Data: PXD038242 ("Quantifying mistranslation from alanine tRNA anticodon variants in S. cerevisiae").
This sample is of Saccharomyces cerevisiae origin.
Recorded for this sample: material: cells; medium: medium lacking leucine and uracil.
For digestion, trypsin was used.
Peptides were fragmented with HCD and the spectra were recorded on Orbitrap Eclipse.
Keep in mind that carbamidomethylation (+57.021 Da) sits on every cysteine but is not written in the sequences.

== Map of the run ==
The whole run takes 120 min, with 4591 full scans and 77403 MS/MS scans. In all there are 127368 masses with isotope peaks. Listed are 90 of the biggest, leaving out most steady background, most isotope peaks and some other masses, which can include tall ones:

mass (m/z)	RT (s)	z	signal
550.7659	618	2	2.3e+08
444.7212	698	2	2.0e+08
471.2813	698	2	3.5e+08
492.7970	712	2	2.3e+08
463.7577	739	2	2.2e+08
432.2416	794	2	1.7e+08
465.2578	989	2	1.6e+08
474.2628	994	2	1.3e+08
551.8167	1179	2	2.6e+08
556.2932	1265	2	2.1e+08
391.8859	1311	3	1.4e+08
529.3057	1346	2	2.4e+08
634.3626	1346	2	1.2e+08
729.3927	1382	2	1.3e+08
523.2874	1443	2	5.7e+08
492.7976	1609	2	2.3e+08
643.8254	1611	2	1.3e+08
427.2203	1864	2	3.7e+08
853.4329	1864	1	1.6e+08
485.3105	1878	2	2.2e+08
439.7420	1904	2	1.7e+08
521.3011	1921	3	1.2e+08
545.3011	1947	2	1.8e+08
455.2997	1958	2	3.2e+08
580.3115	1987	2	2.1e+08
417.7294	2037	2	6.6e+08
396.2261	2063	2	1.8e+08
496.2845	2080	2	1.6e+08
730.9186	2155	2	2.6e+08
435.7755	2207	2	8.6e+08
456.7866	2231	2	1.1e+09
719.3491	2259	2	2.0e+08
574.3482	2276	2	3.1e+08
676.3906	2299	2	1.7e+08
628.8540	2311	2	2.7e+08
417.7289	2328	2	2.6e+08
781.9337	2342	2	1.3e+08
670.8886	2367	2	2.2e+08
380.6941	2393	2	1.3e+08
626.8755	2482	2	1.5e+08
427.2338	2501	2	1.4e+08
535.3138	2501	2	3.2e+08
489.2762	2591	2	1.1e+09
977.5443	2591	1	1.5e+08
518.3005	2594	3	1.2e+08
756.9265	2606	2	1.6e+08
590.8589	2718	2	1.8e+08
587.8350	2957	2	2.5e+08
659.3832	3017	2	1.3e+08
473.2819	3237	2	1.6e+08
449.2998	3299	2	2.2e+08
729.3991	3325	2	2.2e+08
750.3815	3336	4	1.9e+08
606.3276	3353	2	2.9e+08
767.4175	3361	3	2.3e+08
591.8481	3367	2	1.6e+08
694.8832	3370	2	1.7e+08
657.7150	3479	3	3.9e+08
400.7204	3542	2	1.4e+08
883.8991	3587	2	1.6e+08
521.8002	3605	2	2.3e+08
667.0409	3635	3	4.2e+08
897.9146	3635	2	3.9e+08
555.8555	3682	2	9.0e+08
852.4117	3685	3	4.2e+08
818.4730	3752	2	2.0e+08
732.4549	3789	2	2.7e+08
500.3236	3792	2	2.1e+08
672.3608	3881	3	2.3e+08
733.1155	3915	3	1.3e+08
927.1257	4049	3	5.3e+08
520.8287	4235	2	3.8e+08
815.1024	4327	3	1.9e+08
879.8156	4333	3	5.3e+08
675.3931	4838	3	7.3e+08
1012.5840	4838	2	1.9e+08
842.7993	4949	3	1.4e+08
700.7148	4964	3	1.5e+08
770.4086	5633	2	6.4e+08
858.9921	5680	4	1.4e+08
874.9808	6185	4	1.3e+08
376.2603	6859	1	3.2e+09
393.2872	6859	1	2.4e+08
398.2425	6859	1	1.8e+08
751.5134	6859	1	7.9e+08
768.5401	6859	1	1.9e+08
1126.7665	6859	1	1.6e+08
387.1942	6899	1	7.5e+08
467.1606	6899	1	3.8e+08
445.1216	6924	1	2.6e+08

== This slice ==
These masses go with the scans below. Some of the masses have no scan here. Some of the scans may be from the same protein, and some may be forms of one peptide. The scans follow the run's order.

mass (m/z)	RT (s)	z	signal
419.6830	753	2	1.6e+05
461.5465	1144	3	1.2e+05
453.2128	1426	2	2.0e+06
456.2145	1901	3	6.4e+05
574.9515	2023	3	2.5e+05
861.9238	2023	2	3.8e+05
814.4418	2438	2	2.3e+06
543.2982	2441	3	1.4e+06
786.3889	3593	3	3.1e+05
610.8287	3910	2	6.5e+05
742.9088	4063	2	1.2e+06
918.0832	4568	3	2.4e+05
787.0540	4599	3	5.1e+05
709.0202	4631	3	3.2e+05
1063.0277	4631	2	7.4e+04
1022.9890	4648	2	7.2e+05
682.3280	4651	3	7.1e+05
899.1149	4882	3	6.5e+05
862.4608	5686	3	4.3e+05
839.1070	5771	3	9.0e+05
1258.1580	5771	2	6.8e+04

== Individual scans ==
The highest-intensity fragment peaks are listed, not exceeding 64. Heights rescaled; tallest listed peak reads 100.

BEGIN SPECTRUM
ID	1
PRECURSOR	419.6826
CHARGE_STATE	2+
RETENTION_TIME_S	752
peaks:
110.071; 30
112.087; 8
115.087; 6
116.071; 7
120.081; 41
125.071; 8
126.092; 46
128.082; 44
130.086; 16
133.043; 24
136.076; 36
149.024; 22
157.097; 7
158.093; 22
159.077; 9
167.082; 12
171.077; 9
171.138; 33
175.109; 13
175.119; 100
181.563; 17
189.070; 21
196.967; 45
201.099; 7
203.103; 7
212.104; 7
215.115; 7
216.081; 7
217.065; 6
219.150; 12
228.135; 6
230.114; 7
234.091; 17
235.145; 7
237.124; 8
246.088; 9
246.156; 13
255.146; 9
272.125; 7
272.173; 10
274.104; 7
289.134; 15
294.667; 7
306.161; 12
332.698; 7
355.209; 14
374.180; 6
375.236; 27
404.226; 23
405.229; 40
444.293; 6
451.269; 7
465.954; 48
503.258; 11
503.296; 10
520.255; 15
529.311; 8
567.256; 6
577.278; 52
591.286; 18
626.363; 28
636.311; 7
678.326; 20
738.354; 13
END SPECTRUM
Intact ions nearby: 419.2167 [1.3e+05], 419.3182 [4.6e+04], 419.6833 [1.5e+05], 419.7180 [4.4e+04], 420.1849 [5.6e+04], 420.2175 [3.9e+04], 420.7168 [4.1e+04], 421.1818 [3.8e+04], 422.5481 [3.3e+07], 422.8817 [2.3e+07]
Best match: CTGDVMR
Est. probability: 99%
Explained peaks: 112.087 = imm(R-NH3), 133.043 = a1+, 158.093 = y1-NH3+, 175.119 = y1+, 234.091 = a2+, 272.125 = internal GDV, 274.104 = internal TGD, 289.134 = y2-NH3+, 306.161 = y2+, 405.229 = y3+, 520.255 = y4+, 577.278 = y5+, 678.326 = y6+

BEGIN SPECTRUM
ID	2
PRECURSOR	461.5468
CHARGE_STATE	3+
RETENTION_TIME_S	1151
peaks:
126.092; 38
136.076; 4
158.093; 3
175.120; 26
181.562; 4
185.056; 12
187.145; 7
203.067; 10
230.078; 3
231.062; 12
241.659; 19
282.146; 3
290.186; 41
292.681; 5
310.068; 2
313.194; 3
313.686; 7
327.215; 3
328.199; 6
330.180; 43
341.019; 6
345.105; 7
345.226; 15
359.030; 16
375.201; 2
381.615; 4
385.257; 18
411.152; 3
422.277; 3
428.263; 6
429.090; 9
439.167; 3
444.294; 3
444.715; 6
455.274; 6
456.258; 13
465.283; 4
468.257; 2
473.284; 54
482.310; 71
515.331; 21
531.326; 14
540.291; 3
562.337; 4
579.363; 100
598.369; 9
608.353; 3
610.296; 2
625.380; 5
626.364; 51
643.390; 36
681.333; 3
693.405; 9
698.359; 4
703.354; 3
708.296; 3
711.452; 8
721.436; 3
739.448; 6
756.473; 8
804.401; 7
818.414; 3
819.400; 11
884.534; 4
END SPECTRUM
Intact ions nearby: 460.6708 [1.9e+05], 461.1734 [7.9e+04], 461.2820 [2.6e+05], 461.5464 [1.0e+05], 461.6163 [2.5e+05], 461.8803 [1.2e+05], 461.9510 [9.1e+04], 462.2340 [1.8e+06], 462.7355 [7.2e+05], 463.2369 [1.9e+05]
Best match: MSM(+15.99)NVTYHEVR
Est. probability: 75%
Other candidates: M(+15.99)SMNVTYHEVR 15%
These differ only in where the modification sits.
Explained peaks (first sequence): 136.076 = imm(Y), 158.093 = y1-NH3+, 175.120 = y1+, 540.291 = y4+, 703.354 = y5+, 804.401 = y6+
Likely also present: DDNPPPIR, charge 2, m/z 462.23; its peaks: 231.062 = b2+, 345.105 = b3+, 385.257 = y3+, 482.310 = y4+, 579.363 = y5+, 693.405 = y6+

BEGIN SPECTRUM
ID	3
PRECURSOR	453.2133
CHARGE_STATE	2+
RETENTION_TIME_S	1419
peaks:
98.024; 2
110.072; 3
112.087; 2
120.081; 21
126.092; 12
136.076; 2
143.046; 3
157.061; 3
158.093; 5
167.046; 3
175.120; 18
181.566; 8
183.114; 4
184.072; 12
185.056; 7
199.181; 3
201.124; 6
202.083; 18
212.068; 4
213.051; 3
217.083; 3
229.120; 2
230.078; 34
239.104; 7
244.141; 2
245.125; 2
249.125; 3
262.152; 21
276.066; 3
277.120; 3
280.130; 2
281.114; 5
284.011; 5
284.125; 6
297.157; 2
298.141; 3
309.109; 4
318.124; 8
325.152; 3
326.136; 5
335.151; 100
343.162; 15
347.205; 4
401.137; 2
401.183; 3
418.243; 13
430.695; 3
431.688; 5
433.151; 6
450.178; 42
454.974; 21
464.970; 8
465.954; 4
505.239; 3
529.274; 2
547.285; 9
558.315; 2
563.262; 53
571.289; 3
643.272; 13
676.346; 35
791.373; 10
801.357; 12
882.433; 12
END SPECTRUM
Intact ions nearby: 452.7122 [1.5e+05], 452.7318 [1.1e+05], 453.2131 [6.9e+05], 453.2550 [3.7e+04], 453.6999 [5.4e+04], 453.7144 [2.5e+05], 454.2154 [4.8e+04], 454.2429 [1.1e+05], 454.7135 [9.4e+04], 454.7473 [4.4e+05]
Best match: NDLIDCR
Est. probability: 99%
Explained peaks: 112.087 = imm(R-NH3), 158.093 = y1-NH3+, 175.120 = y1+, 201.124 = internal DL-CO, 202.083 = a2+, 212.068 = b2-H2O+, 213.051 = b2-NH3+, 229.120 = internal DL, 230.078 = b2+, 276.066 = internal DC, 318.124 = y2-NH3+, 325.152 = b3-H2O+, 326.136 = b3-NH3+, 335.151 = y2+, 343.162 = b3+, 433.151 = y3-NH3+, 450.178 = y3+, 563.262 = y4+, 676.346 = y5+, 791.373 = y6+

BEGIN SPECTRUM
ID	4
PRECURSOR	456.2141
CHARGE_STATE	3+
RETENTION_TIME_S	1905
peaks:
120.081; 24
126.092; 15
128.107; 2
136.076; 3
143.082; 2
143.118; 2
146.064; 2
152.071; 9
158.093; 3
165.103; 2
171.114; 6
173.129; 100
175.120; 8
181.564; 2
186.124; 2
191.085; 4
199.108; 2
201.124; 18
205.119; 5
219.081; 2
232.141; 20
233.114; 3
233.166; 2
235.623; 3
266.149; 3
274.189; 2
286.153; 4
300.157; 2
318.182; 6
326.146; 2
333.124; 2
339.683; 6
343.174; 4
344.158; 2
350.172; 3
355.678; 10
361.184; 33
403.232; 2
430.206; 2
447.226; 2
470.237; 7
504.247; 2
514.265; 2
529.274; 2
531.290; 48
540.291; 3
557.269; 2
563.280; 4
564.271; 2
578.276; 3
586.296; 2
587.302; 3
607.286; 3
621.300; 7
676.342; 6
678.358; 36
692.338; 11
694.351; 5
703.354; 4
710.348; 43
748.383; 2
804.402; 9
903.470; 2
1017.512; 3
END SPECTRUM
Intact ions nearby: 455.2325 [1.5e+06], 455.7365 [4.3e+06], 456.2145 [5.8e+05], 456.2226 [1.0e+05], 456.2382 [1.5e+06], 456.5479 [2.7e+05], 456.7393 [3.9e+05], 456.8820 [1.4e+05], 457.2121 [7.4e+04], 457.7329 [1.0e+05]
Best match: MSMNVTYHEVR
Est. probability: 90%
Explained peaks: 136.076 = imm(Y), 158.093 = y1-NH3+, 175.120 = y1+, 191.085 = a2+, 219.081 = b2+, 274.189 = y2+, 343.174 = y5-H2O++, 403.232 = y3+, 540.291 = y4+, 703.354 = y5+, 804.402 = y6+, 903.470 = y7+, 1017.512 = y8+

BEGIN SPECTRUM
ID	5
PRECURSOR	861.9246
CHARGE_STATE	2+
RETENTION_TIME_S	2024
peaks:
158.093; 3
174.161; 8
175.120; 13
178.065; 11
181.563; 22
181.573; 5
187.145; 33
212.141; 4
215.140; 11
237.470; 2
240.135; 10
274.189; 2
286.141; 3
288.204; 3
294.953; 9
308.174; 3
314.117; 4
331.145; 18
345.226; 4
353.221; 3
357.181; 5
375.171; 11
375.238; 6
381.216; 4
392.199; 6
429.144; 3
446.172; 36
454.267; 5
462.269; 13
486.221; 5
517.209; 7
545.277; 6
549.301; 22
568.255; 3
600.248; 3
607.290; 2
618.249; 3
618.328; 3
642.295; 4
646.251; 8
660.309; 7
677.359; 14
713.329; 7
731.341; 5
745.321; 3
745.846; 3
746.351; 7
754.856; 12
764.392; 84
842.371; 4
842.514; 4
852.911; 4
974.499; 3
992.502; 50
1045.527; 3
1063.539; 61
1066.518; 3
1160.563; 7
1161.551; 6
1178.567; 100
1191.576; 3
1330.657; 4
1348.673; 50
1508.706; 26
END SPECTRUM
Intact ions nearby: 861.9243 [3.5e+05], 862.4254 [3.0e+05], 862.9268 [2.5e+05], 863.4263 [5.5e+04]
Best match: TLCK(+42.01)DAEVSQSSSIR
Est. probability: 99%
Explained peaks: 158.093 = y1-NH3+, 175.120 = y1+, 187.145 = a2+, 215.140 = b2+, 286.141 = internal K(+42.01)D, 288.204 = y2+, 331.145 = internal CK(+42.01), 357.181 = internal K(+42.01)DA, 375.171 = b3+, 375.238 = y3+, 446.172 = internal CK(+42.01)D, 462.269 = y4+, 486.221 = internal K(+42.01)DAE, 517.209 = internal CK(+42.01)DA, 545.277 = b4+, 549.301 = y5+, 642.295 = b5-H2O+, 660.309 = b5+, 677.359 = y6+, 713.329 = b6-H2O+, 731.341 = b6+, 745.846 = y13-H2O++, 754.856 = y13++, 764.392 = y7+, 842.371 = b7-H2O+, 852.911 = precursor-H2O++, 974.499 = y9-H2O+, 992.502 = y9+, 1045.527 = y10-H2O+, 1063.539 = y10+, 1160.563 = y11-H2O+, 1161.551 = y11-NH3+, 1178.567 = y11+, 1330.657 = y12-H2O+, 1348.673 = y12+, 1508.706 = y13+

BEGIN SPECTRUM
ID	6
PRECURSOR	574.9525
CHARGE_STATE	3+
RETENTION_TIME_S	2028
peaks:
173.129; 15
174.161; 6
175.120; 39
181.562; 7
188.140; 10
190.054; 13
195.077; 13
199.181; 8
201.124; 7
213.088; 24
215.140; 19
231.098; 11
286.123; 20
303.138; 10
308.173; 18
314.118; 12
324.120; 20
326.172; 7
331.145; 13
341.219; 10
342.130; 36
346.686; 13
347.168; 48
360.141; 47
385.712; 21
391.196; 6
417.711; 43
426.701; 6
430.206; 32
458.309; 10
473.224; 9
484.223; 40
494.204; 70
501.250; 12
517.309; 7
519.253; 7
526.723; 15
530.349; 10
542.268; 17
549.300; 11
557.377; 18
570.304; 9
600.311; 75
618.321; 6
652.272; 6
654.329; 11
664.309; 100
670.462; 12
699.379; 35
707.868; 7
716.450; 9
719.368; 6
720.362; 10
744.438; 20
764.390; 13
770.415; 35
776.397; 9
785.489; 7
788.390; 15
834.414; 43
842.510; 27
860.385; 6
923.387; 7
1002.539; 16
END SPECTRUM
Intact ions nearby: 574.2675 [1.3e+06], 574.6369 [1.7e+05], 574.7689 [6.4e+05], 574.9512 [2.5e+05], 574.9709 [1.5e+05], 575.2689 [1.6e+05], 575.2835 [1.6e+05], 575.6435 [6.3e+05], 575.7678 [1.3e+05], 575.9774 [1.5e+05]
The same neutral mass as scan 5, in a different charge state and at about the same time. Recurring here: scan 5's b2+, y1+, y5+ and y7+.
Best match: TLCK(+42.01)DAEVSQSSSIR
Est. probability: 90%
Explained peaks: 175.120 = y1+, 215.140 = b2+, 549.300 = y5+, 764.390 = y7+, 860.385 = b7+

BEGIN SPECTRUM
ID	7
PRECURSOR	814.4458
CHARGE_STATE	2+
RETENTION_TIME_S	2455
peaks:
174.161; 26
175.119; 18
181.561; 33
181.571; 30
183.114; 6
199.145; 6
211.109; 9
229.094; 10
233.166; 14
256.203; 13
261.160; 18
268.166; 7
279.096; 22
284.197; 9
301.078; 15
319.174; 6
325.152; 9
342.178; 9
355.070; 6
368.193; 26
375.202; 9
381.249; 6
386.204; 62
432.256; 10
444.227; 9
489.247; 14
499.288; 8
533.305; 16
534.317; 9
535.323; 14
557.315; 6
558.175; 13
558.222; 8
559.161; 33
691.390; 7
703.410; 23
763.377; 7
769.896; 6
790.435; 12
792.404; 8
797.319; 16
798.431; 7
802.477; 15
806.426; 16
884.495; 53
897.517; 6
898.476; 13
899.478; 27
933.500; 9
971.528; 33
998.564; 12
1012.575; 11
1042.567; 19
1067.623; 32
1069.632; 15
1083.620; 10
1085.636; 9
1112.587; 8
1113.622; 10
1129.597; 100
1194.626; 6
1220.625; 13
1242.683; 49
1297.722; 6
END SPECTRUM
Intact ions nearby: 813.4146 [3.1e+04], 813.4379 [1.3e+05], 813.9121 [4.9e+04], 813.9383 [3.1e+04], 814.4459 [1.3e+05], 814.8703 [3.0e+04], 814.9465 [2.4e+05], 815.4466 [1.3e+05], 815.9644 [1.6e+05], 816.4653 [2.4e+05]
Best match: NTK(+42.01)ISASPLK(+42.01)NAGSR
Est. probability: 90%
Explained peaks: 175.119 = y1+, 319.174 = y3+, 368.193 = b3-H2O+, 381.249 = internal PLK(+42.01), 386.204 = b3+, 499.288 = b4+, 884.495 = y8+, 971.528 = y9+, 1042.567 = y10+, 1129.597 = y11+, 1242.683 = y12+

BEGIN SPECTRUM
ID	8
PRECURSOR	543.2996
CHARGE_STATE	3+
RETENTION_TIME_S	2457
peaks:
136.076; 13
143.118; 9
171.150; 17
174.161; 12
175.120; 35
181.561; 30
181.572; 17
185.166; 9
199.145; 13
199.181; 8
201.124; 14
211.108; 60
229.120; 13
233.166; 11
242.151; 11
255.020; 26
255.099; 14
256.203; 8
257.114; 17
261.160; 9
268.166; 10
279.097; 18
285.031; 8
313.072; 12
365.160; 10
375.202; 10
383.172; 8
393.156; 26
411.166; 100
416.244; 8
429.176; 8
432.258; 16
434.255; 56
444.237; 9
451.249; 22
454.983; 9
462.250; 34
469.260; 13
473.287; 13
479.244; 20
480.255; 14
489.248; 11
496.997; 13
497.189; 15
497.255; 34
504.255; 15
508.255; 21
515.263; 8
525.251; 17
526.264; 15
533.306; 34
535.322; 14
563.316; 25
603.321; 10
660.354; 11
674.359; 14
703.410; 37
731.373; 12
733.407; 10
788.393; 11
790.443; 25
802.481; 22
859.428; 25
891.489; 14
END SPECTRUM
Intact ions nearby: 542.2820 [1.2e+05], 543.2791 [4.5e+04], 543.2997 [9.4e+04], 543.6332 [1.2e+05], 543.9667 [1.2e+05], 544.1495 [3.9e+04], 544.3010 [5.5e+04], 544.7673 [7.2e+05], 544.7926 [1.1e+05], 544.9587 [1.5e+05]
Best match: NTK(+42.01)ISASPLK(+42.01)NAGSR
Est. probability: 35%
Explained peaks: 143.118 = imm(K(ac)), 175.120 = y1+, 469.260 = b9-NH3++, 504.255 = y5+, 674.359 = y6+

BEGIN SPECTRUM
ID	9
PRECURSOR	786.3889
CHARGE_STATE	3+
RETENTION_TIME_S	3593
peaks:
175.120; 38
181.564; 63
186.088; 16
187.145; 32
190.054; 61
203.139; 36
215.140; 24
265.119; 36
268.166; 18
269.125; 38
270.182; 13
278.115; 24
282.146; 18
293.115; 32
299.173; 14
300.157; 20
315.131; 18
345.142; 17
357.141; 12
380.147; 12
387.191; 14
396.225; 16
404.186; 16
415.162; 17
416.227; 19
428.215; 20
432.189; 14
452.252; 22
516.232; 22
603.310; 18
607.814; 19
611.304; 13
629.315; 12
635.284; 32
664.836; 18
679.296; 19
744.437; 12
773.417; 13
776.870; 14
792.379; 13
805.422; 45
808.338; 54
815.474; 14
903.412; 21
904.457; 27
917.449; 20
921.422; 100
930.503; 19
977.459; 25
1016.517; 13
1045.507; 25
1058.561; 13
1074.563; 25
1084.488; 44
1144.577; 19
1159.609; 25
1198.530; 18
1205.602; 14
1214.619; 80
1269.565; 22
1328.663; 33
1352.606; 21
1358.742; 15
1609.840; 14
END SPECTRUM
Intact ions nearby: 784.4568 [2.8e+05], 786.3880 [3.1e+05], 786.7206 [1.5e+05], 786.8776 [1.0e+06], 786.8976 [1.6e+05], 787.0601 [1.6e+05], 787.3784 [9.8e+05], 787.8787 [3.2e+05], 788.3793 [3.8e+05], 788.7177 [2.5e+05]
Best match: (+42.01)-M(+15.99)ITQDTPALNPTEEHYLK(+42.01)R
Est. probability: 90%
Explained peaks: 175.120 = y1+, 190.054 = b1+, 299.173 = internal ALN, 345.142 = internal TQD, 396.225 = internal PALN, 404.186 = b3+, 607.814 = y9++, 664.836 = y10++, 805.422 = y13++, 904.457 = y15-H2O++, 1016.517 = y7+, 1214.619 = y9+, 1328.663 = y10+, 1609.840 = y13+

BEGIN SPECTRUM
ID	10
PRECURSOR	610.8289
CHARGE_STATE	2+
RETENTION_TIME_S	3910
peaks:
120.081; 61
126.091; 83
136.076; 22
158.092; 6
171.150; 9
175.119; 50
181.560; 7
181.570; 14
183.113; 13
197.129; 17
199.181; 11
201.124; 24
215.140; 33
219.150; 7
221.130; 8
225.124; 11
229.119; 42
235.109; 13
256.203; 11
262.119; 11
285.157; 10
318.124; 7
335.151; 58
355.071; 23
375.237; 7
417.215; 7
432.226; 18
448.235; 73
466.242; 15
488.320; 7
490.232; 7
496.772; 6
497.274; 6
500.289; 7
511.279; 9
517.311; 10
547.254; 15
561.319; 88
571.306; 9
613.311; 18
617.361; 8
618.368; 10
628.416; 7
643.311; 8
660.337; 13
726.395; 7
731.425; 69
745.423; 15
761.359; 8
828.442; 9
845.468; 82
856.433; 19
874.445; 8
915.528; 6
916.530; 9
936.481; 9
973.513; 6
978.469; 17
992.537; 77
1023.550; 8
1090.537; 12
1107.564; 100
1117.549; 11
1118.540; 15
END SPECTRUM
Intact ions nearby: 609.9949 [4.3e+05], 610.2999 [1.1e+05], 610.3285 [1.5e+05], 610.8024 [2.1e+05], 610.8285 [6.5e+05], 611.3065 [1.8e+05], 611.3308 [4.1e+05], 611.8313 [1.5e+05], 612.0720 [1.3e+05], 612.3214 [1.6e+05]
Best match: IDFNK(+42.01)LICR
Est. probability: 99%
Explained peaks: 120.081 = imm(F), 126.091 = imm(K(ac)-NH3), 158.092 = y1-NH3+, 175.119 = y1+, 201.124 = a2+, 229.119 = b2+, 262.119 = internal FN, 285.157 = internal NK(+42.01), 318.124 = y2-NH3+, 335.151 = y2+, 432.226 = internal FNK(+42.01), 448.235 = y3+, 490.232 = b4+, 496.772 = y7++, 497.274 = y7++ 13C, 547.254 = internal DFNK(+42.01), 561.319 = y4+, 643.311 = b5-NH3+, 660.337 = b5+, 731.425 = y5+, 828.442 = y6-NH3+, 845.468 = y6+, 992.537 = y7+, 1090.537 = y8-NH3+, 1107.564 = y8+

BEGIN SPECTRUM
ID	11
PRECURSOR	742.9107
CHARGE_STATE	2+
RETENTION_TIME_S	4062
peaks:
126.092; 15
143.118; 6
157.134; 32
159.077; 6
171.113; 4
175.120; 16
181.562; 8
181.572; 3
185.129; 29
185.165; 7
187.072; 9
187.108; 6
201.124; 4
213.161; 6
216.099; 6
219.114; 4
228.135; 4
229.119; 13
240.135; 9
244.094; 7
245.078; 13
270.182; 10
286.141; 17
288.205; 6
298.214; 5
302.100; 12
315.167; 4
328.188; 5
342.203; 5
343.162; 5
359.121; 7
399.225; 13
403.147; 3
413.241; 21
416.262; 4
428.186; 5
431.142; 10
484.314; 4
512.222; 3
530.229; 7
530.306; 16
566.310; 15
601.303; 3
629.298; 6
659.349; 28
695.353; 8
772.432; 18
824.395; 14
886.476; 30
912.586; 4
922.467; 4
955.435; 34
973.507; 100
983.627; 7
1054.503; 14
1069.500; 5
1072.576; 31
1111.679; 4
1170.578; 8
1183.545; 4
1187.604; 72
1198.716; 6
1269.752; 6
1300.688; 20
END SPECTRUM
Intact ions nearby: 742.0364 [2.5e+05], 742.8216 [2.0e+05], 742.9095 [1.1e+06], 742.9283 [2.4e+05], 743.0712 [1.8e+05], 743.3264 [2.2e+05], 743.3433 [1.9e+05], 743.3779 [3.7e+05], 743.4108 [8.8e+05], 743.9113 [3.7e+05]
Best match: ALIDVSNLENQIR
Est. probability: 99%
Explained peaks: 157.134 = a2+, 175.120 = y1+, 185.129 = b2+, 187.108 = internal VS, 201.124 = internal ID-CO, 216.099 = internal EN-CO, 228.135 = internal NL, 229.119 = internal ID, 244.094 = internal EN, 288.205 = y2+, 298.214 = b3+, 315.167 = internal SNL, 328.188 = internal IDV, 342.203 = internal LID, 413.241 = b4+, 416.262 = y3+, 530.306 = y4+, 659.349 = y5+, 772.432 = y6+, 886.476 = y7+, 973.507 = y8+, 1072.576 = y9+, 1170.578 = y10-NH3+, 1187.604 = y10+, 1300.688 = y11+
Likely also present: DADEVMEEPFFR, charge 2, m/z 742.83; its peaks: 187.072 = b2+, 302.100 = b3+, 431.142 = b4+, 566.310 = y4+, 695.353 = y5+, 824.395 = y6+, 955.435 = y7+, 1054.503 = y8+, 1183.545 = y9+

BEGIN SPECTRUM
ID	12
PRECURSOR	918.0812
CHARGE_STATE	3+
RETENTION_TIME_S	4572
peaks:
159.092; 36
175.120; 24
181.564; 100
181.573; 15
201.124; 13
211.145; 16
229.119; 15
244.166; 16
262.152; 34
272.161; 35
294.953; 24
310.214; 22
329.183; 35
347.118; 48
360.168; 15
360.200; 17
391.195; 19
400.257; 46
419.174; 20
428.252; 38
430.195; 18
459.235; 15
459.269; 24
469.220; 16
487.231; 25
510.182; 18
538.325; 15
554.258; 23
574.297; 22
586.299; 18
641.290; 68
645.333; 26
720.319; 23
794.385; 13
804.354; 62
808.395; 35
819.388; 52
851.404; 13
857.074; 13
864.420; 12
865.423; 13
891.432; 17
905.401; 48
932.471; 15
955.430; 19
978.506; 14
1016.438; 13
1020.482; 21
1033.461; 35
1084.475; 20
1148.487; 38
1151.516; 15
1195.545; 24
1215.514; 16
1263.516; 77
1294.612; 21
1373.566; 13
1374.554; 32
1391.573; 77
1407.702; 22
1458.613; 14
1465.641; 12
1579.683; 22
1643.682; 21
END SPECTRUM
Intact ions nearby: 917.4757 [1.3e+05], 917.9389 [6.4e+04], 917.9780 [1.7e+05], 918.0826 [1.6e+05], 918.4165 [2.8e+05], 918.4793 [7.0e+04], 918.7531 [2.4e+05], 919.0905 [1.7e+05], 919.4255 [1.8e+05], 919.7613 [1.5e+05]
Best match: WCYPLVLDSNIQDDQTYSYESR
Est. probability: 99%
Explained peaks: 159.092 = imm(W), 175.120 = y1+, 201.124 = internal LD-CO, 211.145 = internal PL, 229.119 = internal LD, 262.152 = y2+, 310.214 = internal PLV, 347.118 = b2+, 391.195 = y3+, 430.195 = internal LDSN, 510.182 = b3+, 538.325 = internal PLVLD, 554.258 = y4+, 641.290 = y5+, 720.319 = b5+, 804.354 = y6+, 819.388 = b6+, 905.401 = y7+, 932.471 = b7+, 1016.438 = y8-NH3+, 1033.461 = y8+, 1148.487 = y9+, 1263.516 = y10+, 1373.566 = y11-H2O+, 1374.554 = y11-NH3+, 1391.573 = y11+

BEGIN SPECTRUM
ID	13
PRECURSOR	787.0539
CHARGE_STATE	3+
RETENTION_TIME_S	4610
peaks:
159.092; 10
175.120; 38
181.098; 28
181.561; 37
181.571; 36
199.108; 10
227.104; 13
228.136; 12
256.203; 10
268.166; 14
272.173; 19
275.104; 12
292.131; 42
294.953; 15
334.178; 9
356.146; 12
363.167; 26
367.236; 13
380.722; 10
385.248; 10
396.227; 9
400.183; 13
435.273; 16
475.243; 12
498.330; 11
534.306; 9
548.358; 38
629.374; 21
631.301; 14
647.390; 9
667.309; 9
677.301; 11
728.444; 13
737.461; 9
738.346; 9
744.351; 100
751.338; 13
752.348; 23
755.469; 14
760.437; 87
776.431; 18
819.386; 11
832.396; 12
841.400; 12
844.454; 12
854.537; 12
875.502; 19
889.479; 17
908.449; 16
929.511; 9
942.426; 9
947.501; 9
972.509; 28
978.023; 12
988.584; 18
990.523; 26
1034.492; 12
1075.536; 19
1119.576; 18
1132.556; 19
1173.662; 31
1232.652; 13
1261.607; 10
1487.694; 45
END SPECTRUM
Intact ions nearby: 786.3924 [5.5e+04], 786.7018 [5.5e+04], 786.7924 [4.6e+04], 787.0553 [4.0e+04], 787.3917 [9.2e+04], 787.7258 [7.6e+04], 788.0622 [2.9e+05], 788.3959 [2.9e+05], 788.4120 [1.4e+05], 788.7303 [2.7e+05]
Best match: no peptide assigned

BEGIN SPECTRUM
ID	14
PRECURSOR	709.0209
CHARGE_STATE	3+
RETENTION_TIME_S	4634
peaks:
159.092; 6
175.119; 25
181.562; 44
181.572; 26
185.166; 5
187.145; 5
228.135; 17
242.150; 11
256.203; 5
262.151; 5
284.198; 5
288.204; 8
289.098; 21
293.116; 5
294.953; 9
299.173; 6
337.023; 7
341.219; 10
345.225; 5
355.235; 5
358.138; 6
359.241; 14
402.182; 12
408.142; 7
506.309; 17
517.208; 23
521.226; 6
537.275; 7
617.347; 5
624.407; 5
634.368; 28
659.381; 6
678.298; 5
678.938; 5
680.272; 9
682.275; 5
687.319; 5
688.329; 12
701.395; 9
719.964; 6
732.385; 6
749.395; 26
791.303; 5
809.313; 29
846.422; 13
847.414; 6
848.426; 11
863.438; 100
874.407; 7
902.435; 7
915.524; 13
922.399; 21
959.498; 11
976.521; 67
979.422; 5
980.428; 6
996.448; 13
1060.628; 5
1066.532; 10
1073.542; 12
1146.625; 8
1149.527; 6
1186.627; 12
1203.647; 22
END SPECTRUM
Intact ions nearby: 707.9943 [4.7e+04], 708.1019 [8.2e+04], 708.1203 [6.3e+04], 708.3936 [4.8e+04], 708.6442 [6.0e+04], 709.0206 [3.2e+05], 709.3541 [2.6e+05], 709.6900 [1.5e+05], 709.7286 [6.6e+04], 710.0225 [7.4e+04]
Best match: CQLDYEIGK(+42.01)LNDQFALR
Est. probability: 99%
Explained peaks: 175.119 = y1+, 228.135 = internal GK(+42.01), 242.150 = internal QL, 256.203 = internal K(+42.01)L-CO, 284.198 = internal K(+42.01)L, 288.204 = y2+, 289.098 = b2+, 293.116 = internal YE, 341.219 = internal IGK(+42.01), 358.138 = internal NDQ, 359.241 = y3+, 402.182 = b3+, 408.142 = internal DYE, 506.309 = y4+, 517.208 = b4+, 521.226 = internal LDYE, 617.347 = y5-NH3+, 634.368 = y5+, 680.272 = b5+, 749.395 = y6+, 791.303 = b6-H2O+, 809.313 = b6+, 863.438 = y7+, 922.399 = b7+, 959.498 = y8-NH3+, 976.521 = y8+, 979.422 = b8+, 980.428 = b8+ 13C, 1146.625 = y9+, 1149.527 = b9+, 1186.627 = y10-NH3+, 1203.647 = y10+

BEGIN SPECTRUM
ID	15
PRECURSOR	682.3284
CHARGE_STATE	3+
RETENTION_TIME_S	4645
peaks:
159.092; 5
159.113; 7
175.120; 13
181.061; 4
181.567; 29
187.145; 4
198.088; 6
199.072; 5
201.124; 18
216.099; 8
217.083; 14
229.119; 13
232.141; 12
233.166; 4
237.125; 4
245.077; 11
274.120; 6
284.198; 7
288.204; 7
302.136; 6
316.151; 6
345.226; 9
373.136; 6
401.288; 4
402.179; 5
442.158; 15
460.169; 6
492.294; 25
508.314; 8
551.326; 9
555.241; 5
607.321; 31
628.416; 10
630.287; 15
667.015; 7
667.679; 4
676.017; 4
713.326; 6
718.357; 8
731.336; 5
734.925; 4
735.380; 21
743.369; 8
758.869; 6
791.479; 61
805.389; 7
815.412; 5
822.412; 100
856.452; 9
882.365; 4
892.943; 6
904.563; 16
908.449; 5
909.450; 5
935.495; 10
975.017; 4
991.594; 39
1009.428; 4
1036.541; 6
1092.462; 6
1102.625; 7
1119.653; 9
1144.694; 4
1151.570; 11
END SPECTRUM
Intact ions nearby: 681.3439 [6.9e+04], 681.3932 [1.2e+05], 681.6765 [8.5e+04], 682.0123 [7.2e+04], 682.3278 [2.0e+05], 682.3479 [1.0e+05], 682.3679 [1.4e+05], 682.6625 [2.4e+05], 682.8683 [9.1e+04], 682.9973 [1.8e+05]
Best match: VESWQTYDTISQDFLGR
Est. probability: 99%
Explained peaks: 159.092 = imm(W), 175.120 = y1+, 198.088 = internal SQ-H2O, 199.072 = internal ES-H2O, 201.124 = a2+, 216.099 = internal SQ, 217.083 = internal ES, 229.119 = b2+, 232.141 = y2+, 274.120 = internal SW, 316.151 = b3+, 345.226 = y3+, 402.179 = internal SWQ, 492.294 = y4+, 607.321 = y5+, 630.287 = b5+, 713.326 = b6-H2O+, 718.357 = y6-NH3+, 731.336 = b6+, 735.380 = y6+, 805.389 = y7-NH3+, 822.412 = y7+, 935.495 = y8+, 1009.428 = b8+, 1036.541 = y9+, 1092.462 = b9-H2O+, 1151.570 = y10+
Likely also present: DEQSIYNLILR, charge 2, m/z 682.37; its peaks: 245.077 = b2+, 288.204 = y2+, 373.136 = b3+, 401.288 = y3+, 460.169 = b4+, 628.416 = y5+, 791.479 = y6+, 904.563 = y7+, 991.594 = y8+, 1119.653 = y9+

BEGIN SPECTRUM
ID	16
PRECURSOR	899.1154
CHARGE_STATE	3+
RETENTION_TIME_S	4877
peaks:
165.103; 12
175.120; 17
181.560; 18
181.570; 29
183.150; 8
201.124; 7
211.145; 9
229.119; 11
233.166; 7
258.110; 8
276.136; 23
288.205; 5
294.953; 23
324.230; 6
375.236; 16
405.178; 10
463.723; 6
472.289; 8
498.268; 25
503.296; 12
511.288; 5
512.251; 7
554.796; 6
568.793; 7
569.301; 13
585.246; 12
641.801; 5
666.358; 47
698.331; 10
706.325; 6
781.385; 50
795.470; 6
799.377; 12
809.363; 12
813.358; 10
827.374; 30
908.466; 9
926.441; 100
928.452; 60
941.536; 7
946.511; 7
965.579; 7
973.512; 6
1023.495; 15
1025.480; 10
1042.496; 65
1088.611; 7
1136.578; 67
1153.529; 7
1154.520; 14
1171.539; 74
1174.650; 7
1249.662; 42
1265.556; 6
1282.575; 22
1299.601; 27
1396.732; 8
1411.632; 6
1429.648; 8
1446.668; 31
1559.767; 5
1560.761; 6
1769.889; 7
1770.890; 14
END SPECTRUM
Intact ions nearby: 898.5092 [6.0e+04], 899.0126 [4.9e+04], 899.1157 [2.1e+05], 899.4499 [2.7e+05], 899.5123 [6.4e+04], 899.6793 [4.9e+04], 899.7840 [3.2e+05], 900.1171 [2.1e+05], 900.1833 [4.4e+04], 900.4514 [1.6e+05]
Best match: IDICTSHVPLIFQENFDYQSLR
Est. probability: 99%
Explained peaks: 175.120 = y1+, 183.150 = internal PL-CO, 201.124 = a2+, 211.145 = internal PL, 229.119 = b2+, 258.110 = internal QE, 276.136 = internal FQ, 288.205 = y2+, 324.230 = internal PLI, 375.236 = y3+, 405.178 = internal FQE, 463.723 = b8++, 503.296 = y4+, 512.251 = b9++, 568.793 = b10++, 666.358 = y5+, 781.385 = y6+, 799.377 = a7+, 809.363 = b7-H2O+, 827.374 = b7+, 926.441 = b8+, 928.452 = y7+, 1023.495 = b9+, 1025.480 = y8-NH3+, 1042.496 = y8+, 1136.578 = b10+, 1153.529 = y9-H2O+, 1154.520 = y9-NH3+, 1171.539 = y9+, 1249.662 = b11+, 1282.575 = y10-NH3+, 1299.601 = y10+, 1396.732 = b12+, 1429.648 = y11-NH3+, 1446.668 = y11+, 1769.889 = y14+, 1770.890 = y14+ 13C

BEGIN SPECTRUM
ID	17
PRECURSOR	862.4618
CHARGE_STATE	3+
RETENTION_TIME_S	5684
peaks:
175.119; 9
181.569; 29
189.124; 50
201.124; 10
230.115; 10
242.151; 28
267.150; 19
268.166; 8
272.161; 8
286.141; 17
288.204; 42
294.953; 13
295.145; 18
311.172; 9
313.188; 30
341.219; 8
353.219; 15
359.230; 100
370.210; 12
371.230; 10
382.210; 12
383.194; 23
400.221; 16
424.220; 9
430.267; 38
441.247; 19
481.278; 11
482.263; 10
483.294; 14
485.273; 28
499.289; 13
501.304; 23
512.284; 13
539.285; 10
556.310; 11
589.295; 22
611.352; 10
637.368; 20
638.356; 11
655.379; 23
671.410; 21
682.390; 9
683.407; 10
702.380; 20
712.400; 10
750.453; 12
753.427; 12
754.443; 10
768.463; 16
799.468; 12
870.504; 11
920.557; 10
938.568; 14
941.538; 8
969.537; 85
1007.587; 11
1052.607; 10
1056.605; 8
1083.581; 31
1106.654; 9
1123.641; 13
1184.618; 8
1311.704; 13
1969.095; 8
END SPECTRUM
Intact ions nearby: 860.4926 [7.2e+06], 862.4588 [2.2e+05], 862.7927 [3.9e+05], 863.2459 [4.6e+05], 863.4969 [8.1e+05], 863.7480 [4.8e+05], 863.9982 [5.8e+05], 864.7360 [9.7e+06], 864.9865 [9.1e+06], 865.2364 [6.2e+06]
Best match: FFLSGPNLDIK(+42.01)DINPK(+42.01)IADDIR
Est. probability: 35%
Explained peaks: 175.119 = y1+, 267.150 = a2+, 288.204 = y2+, 295.145 = b2+, 382.210 = internal NPK(+42.01), 485.273 = y8++, 589.295 = y5+, 702.380 = y6+, 969.537 = y8+, 1083.581 = y9+, 1311.704 = y11+

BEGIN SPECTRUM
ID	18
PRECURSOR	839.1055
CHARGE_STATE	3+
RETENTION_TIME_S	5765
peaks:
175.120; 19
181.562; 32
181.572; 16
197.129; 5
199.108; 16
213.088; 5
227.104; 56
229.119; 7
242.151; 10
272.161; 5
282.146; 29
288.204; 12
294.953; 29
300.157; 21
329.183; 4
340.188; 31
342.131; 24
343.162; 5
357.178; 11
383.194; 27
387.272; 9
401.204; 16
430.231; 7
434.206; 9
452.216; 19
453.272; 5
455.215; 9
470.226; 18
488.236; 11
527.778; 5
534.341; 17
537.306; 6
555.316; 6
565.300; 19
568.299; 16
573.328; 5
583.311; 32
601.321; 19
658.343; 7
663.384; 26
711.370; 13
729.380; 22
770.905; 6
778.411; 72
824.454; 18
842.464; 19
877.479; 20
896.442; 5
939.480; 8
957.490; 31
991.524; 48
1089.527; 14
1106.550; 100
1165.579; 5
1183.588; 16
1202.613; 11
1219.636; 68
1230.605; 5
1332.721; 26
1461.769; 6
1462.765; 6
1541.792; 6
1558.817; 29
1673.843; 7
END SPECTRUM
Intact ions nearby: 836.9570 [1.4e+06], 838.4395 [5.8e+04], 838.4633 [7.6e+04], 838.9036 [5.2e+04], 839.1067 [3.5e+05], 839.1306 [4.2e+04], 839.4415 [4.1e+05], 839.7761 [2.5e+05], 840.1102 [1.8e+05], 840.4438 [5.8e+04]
Best match: EK(+42.01)TSIQIDPELLDNVDEFVIR
Est. probability: 85%
Other candidates: (+42.01)-EKTSIQIDPELLDNVDEFVIR 15%
These differ only in where the modification sits.
Explained peaks (first sequence): 175.120 = y1+, 199.108 = internal PE-CO, 213.088 = internal DP, 227.104 = internal PE, 229.119 = internal ID, 242.151 = internal IQ, 272.161 = a2+, 282.146 = b2-H2O+, 288.204 = y2+, 300.157 = b2+, 329.183 = internal SIQ, 340.188 = internal PEL, 342.131 = internal DPE, 343.162 = internal LDN, 357.178 = internal QID, 383.194 = b3-H2O+, 387.272 = y3+, 401.204 = b3+, 430.231 = internal TSIQ, 453.272 = internal PELL, 455.215 = internal IDPE, 470.226 = b4-H2O+, 488.236 = b4+, 527.778 = b9++, 534.341 = y4+, 568.299 = internal PELLD, 573.328 = a5+, 583.311 = b5-H2O+, 601.321 = b5+, 663.384 = y5+, 711.370 = b6-H2O+, 729.380 = b6+, 770.905 = y13-H2O++, 778.411 = y6+, 824.454 = b7-H2O+, 842.464 = b7+, 877.479 = y7+, 939.480 = b8-H2O+, 957.490 = b8+, 991.524 = y8+, 1089.527 = y9-NH3+, 1106.550 = y9+, 1165.579 = b10-H2O+, 1183.588 = b10+, 1202.613 = y10-NH3+, 1219.636 = y10+, 1332.721 = y11+, 1461.769 = y12+, 1462.765 = y12+ 13C, 1541.792 = y13-NH3+, 1558.817 = y13+, 1673.843 = y14+

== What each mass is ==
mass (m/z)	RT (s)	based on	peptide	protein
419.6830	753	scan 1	CTGDVMR	GCD6
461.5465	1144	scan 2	MSM(+15.99)NVTYHEVR (site uncertain)	GCD6
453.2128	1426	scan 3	NDLIDCR	GCD6
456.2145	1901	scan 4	MSMNVTYHEVR	GCD6
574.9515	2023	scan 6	TLCK(+42.01)DAEVSQSSSIR	LEC1
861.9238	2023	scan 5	TLCK(+42.01)DAEVSQSSSIR	LEC1
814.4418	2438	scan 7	NTK(+42.01)ISASPLK(+42.01)NAGSR	GCD6
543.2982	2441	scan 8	NTK(+42.01)ISASPLK(+42.01)NAGSR (only a guess)	GCD6, if the peptide is right
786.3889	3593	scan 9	(+42.01)-M(+15.99)ITQDTPALNPTEEHYLK(+42.01)R	LEC1
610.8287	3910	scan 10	IDFNK(+42.01)LICR	LEC1
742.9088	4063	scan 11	ALIDVSNLENQIR	LEC1
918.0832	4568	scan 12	WCYPLVLDSNIQDDQTYSYESR	GCD6
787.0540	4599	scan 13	no label	-
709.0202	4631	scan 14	CQLDYEIGK(+42.01)LNDQFALR	LEC1
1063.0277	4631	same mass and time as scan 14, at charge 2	CQLDYEIGK(+42.01)LNDQFALR	LEC1
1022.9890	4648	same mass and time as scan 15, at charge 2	VESWQTYDTISQDFLGR	GCD6
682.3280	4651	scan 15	VESWQTYDTISQDFLGR	GCD6
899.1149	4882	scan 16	IDICTSHVPLIFQENFDYQSLR	GCD6
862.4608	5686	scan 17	FFLSGPNLDIK(+42.01)DINPK(+42.01)IADDIR (only a guess)	LEC1, if the peptide is right
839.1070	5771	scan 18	EK(+42.01)TSIQIDPELLDNVDEFVIR (site uncertain)	GCD6
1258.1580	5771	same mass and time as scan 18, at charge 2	EK(+42.01)TSIQIDPELLDNVDEFVIR (site uncertain)	GCD6

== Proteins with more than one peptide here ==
- Scans 1, 2, 3, 4, 7, 12, 15, 16 and 18: 8 peptides of Translation initiation factor eIF2B subunit epsilon (GCD6, P32501). These scans cover residues 114-120, 207-256, 285-323, 429-443 and 575-585 of its 712 residues. Scan 8 may belong here too.
- Scans 5, 6, 9, 10, 11 and 14: 5 peptides of PX domain-containing protein LEC1 (LEC1, Q06839). These scans cover residues 1-19, 24-40, 482-496, 522-534 and 927-935 of its 1073 residues. Scan 17 may belong here too.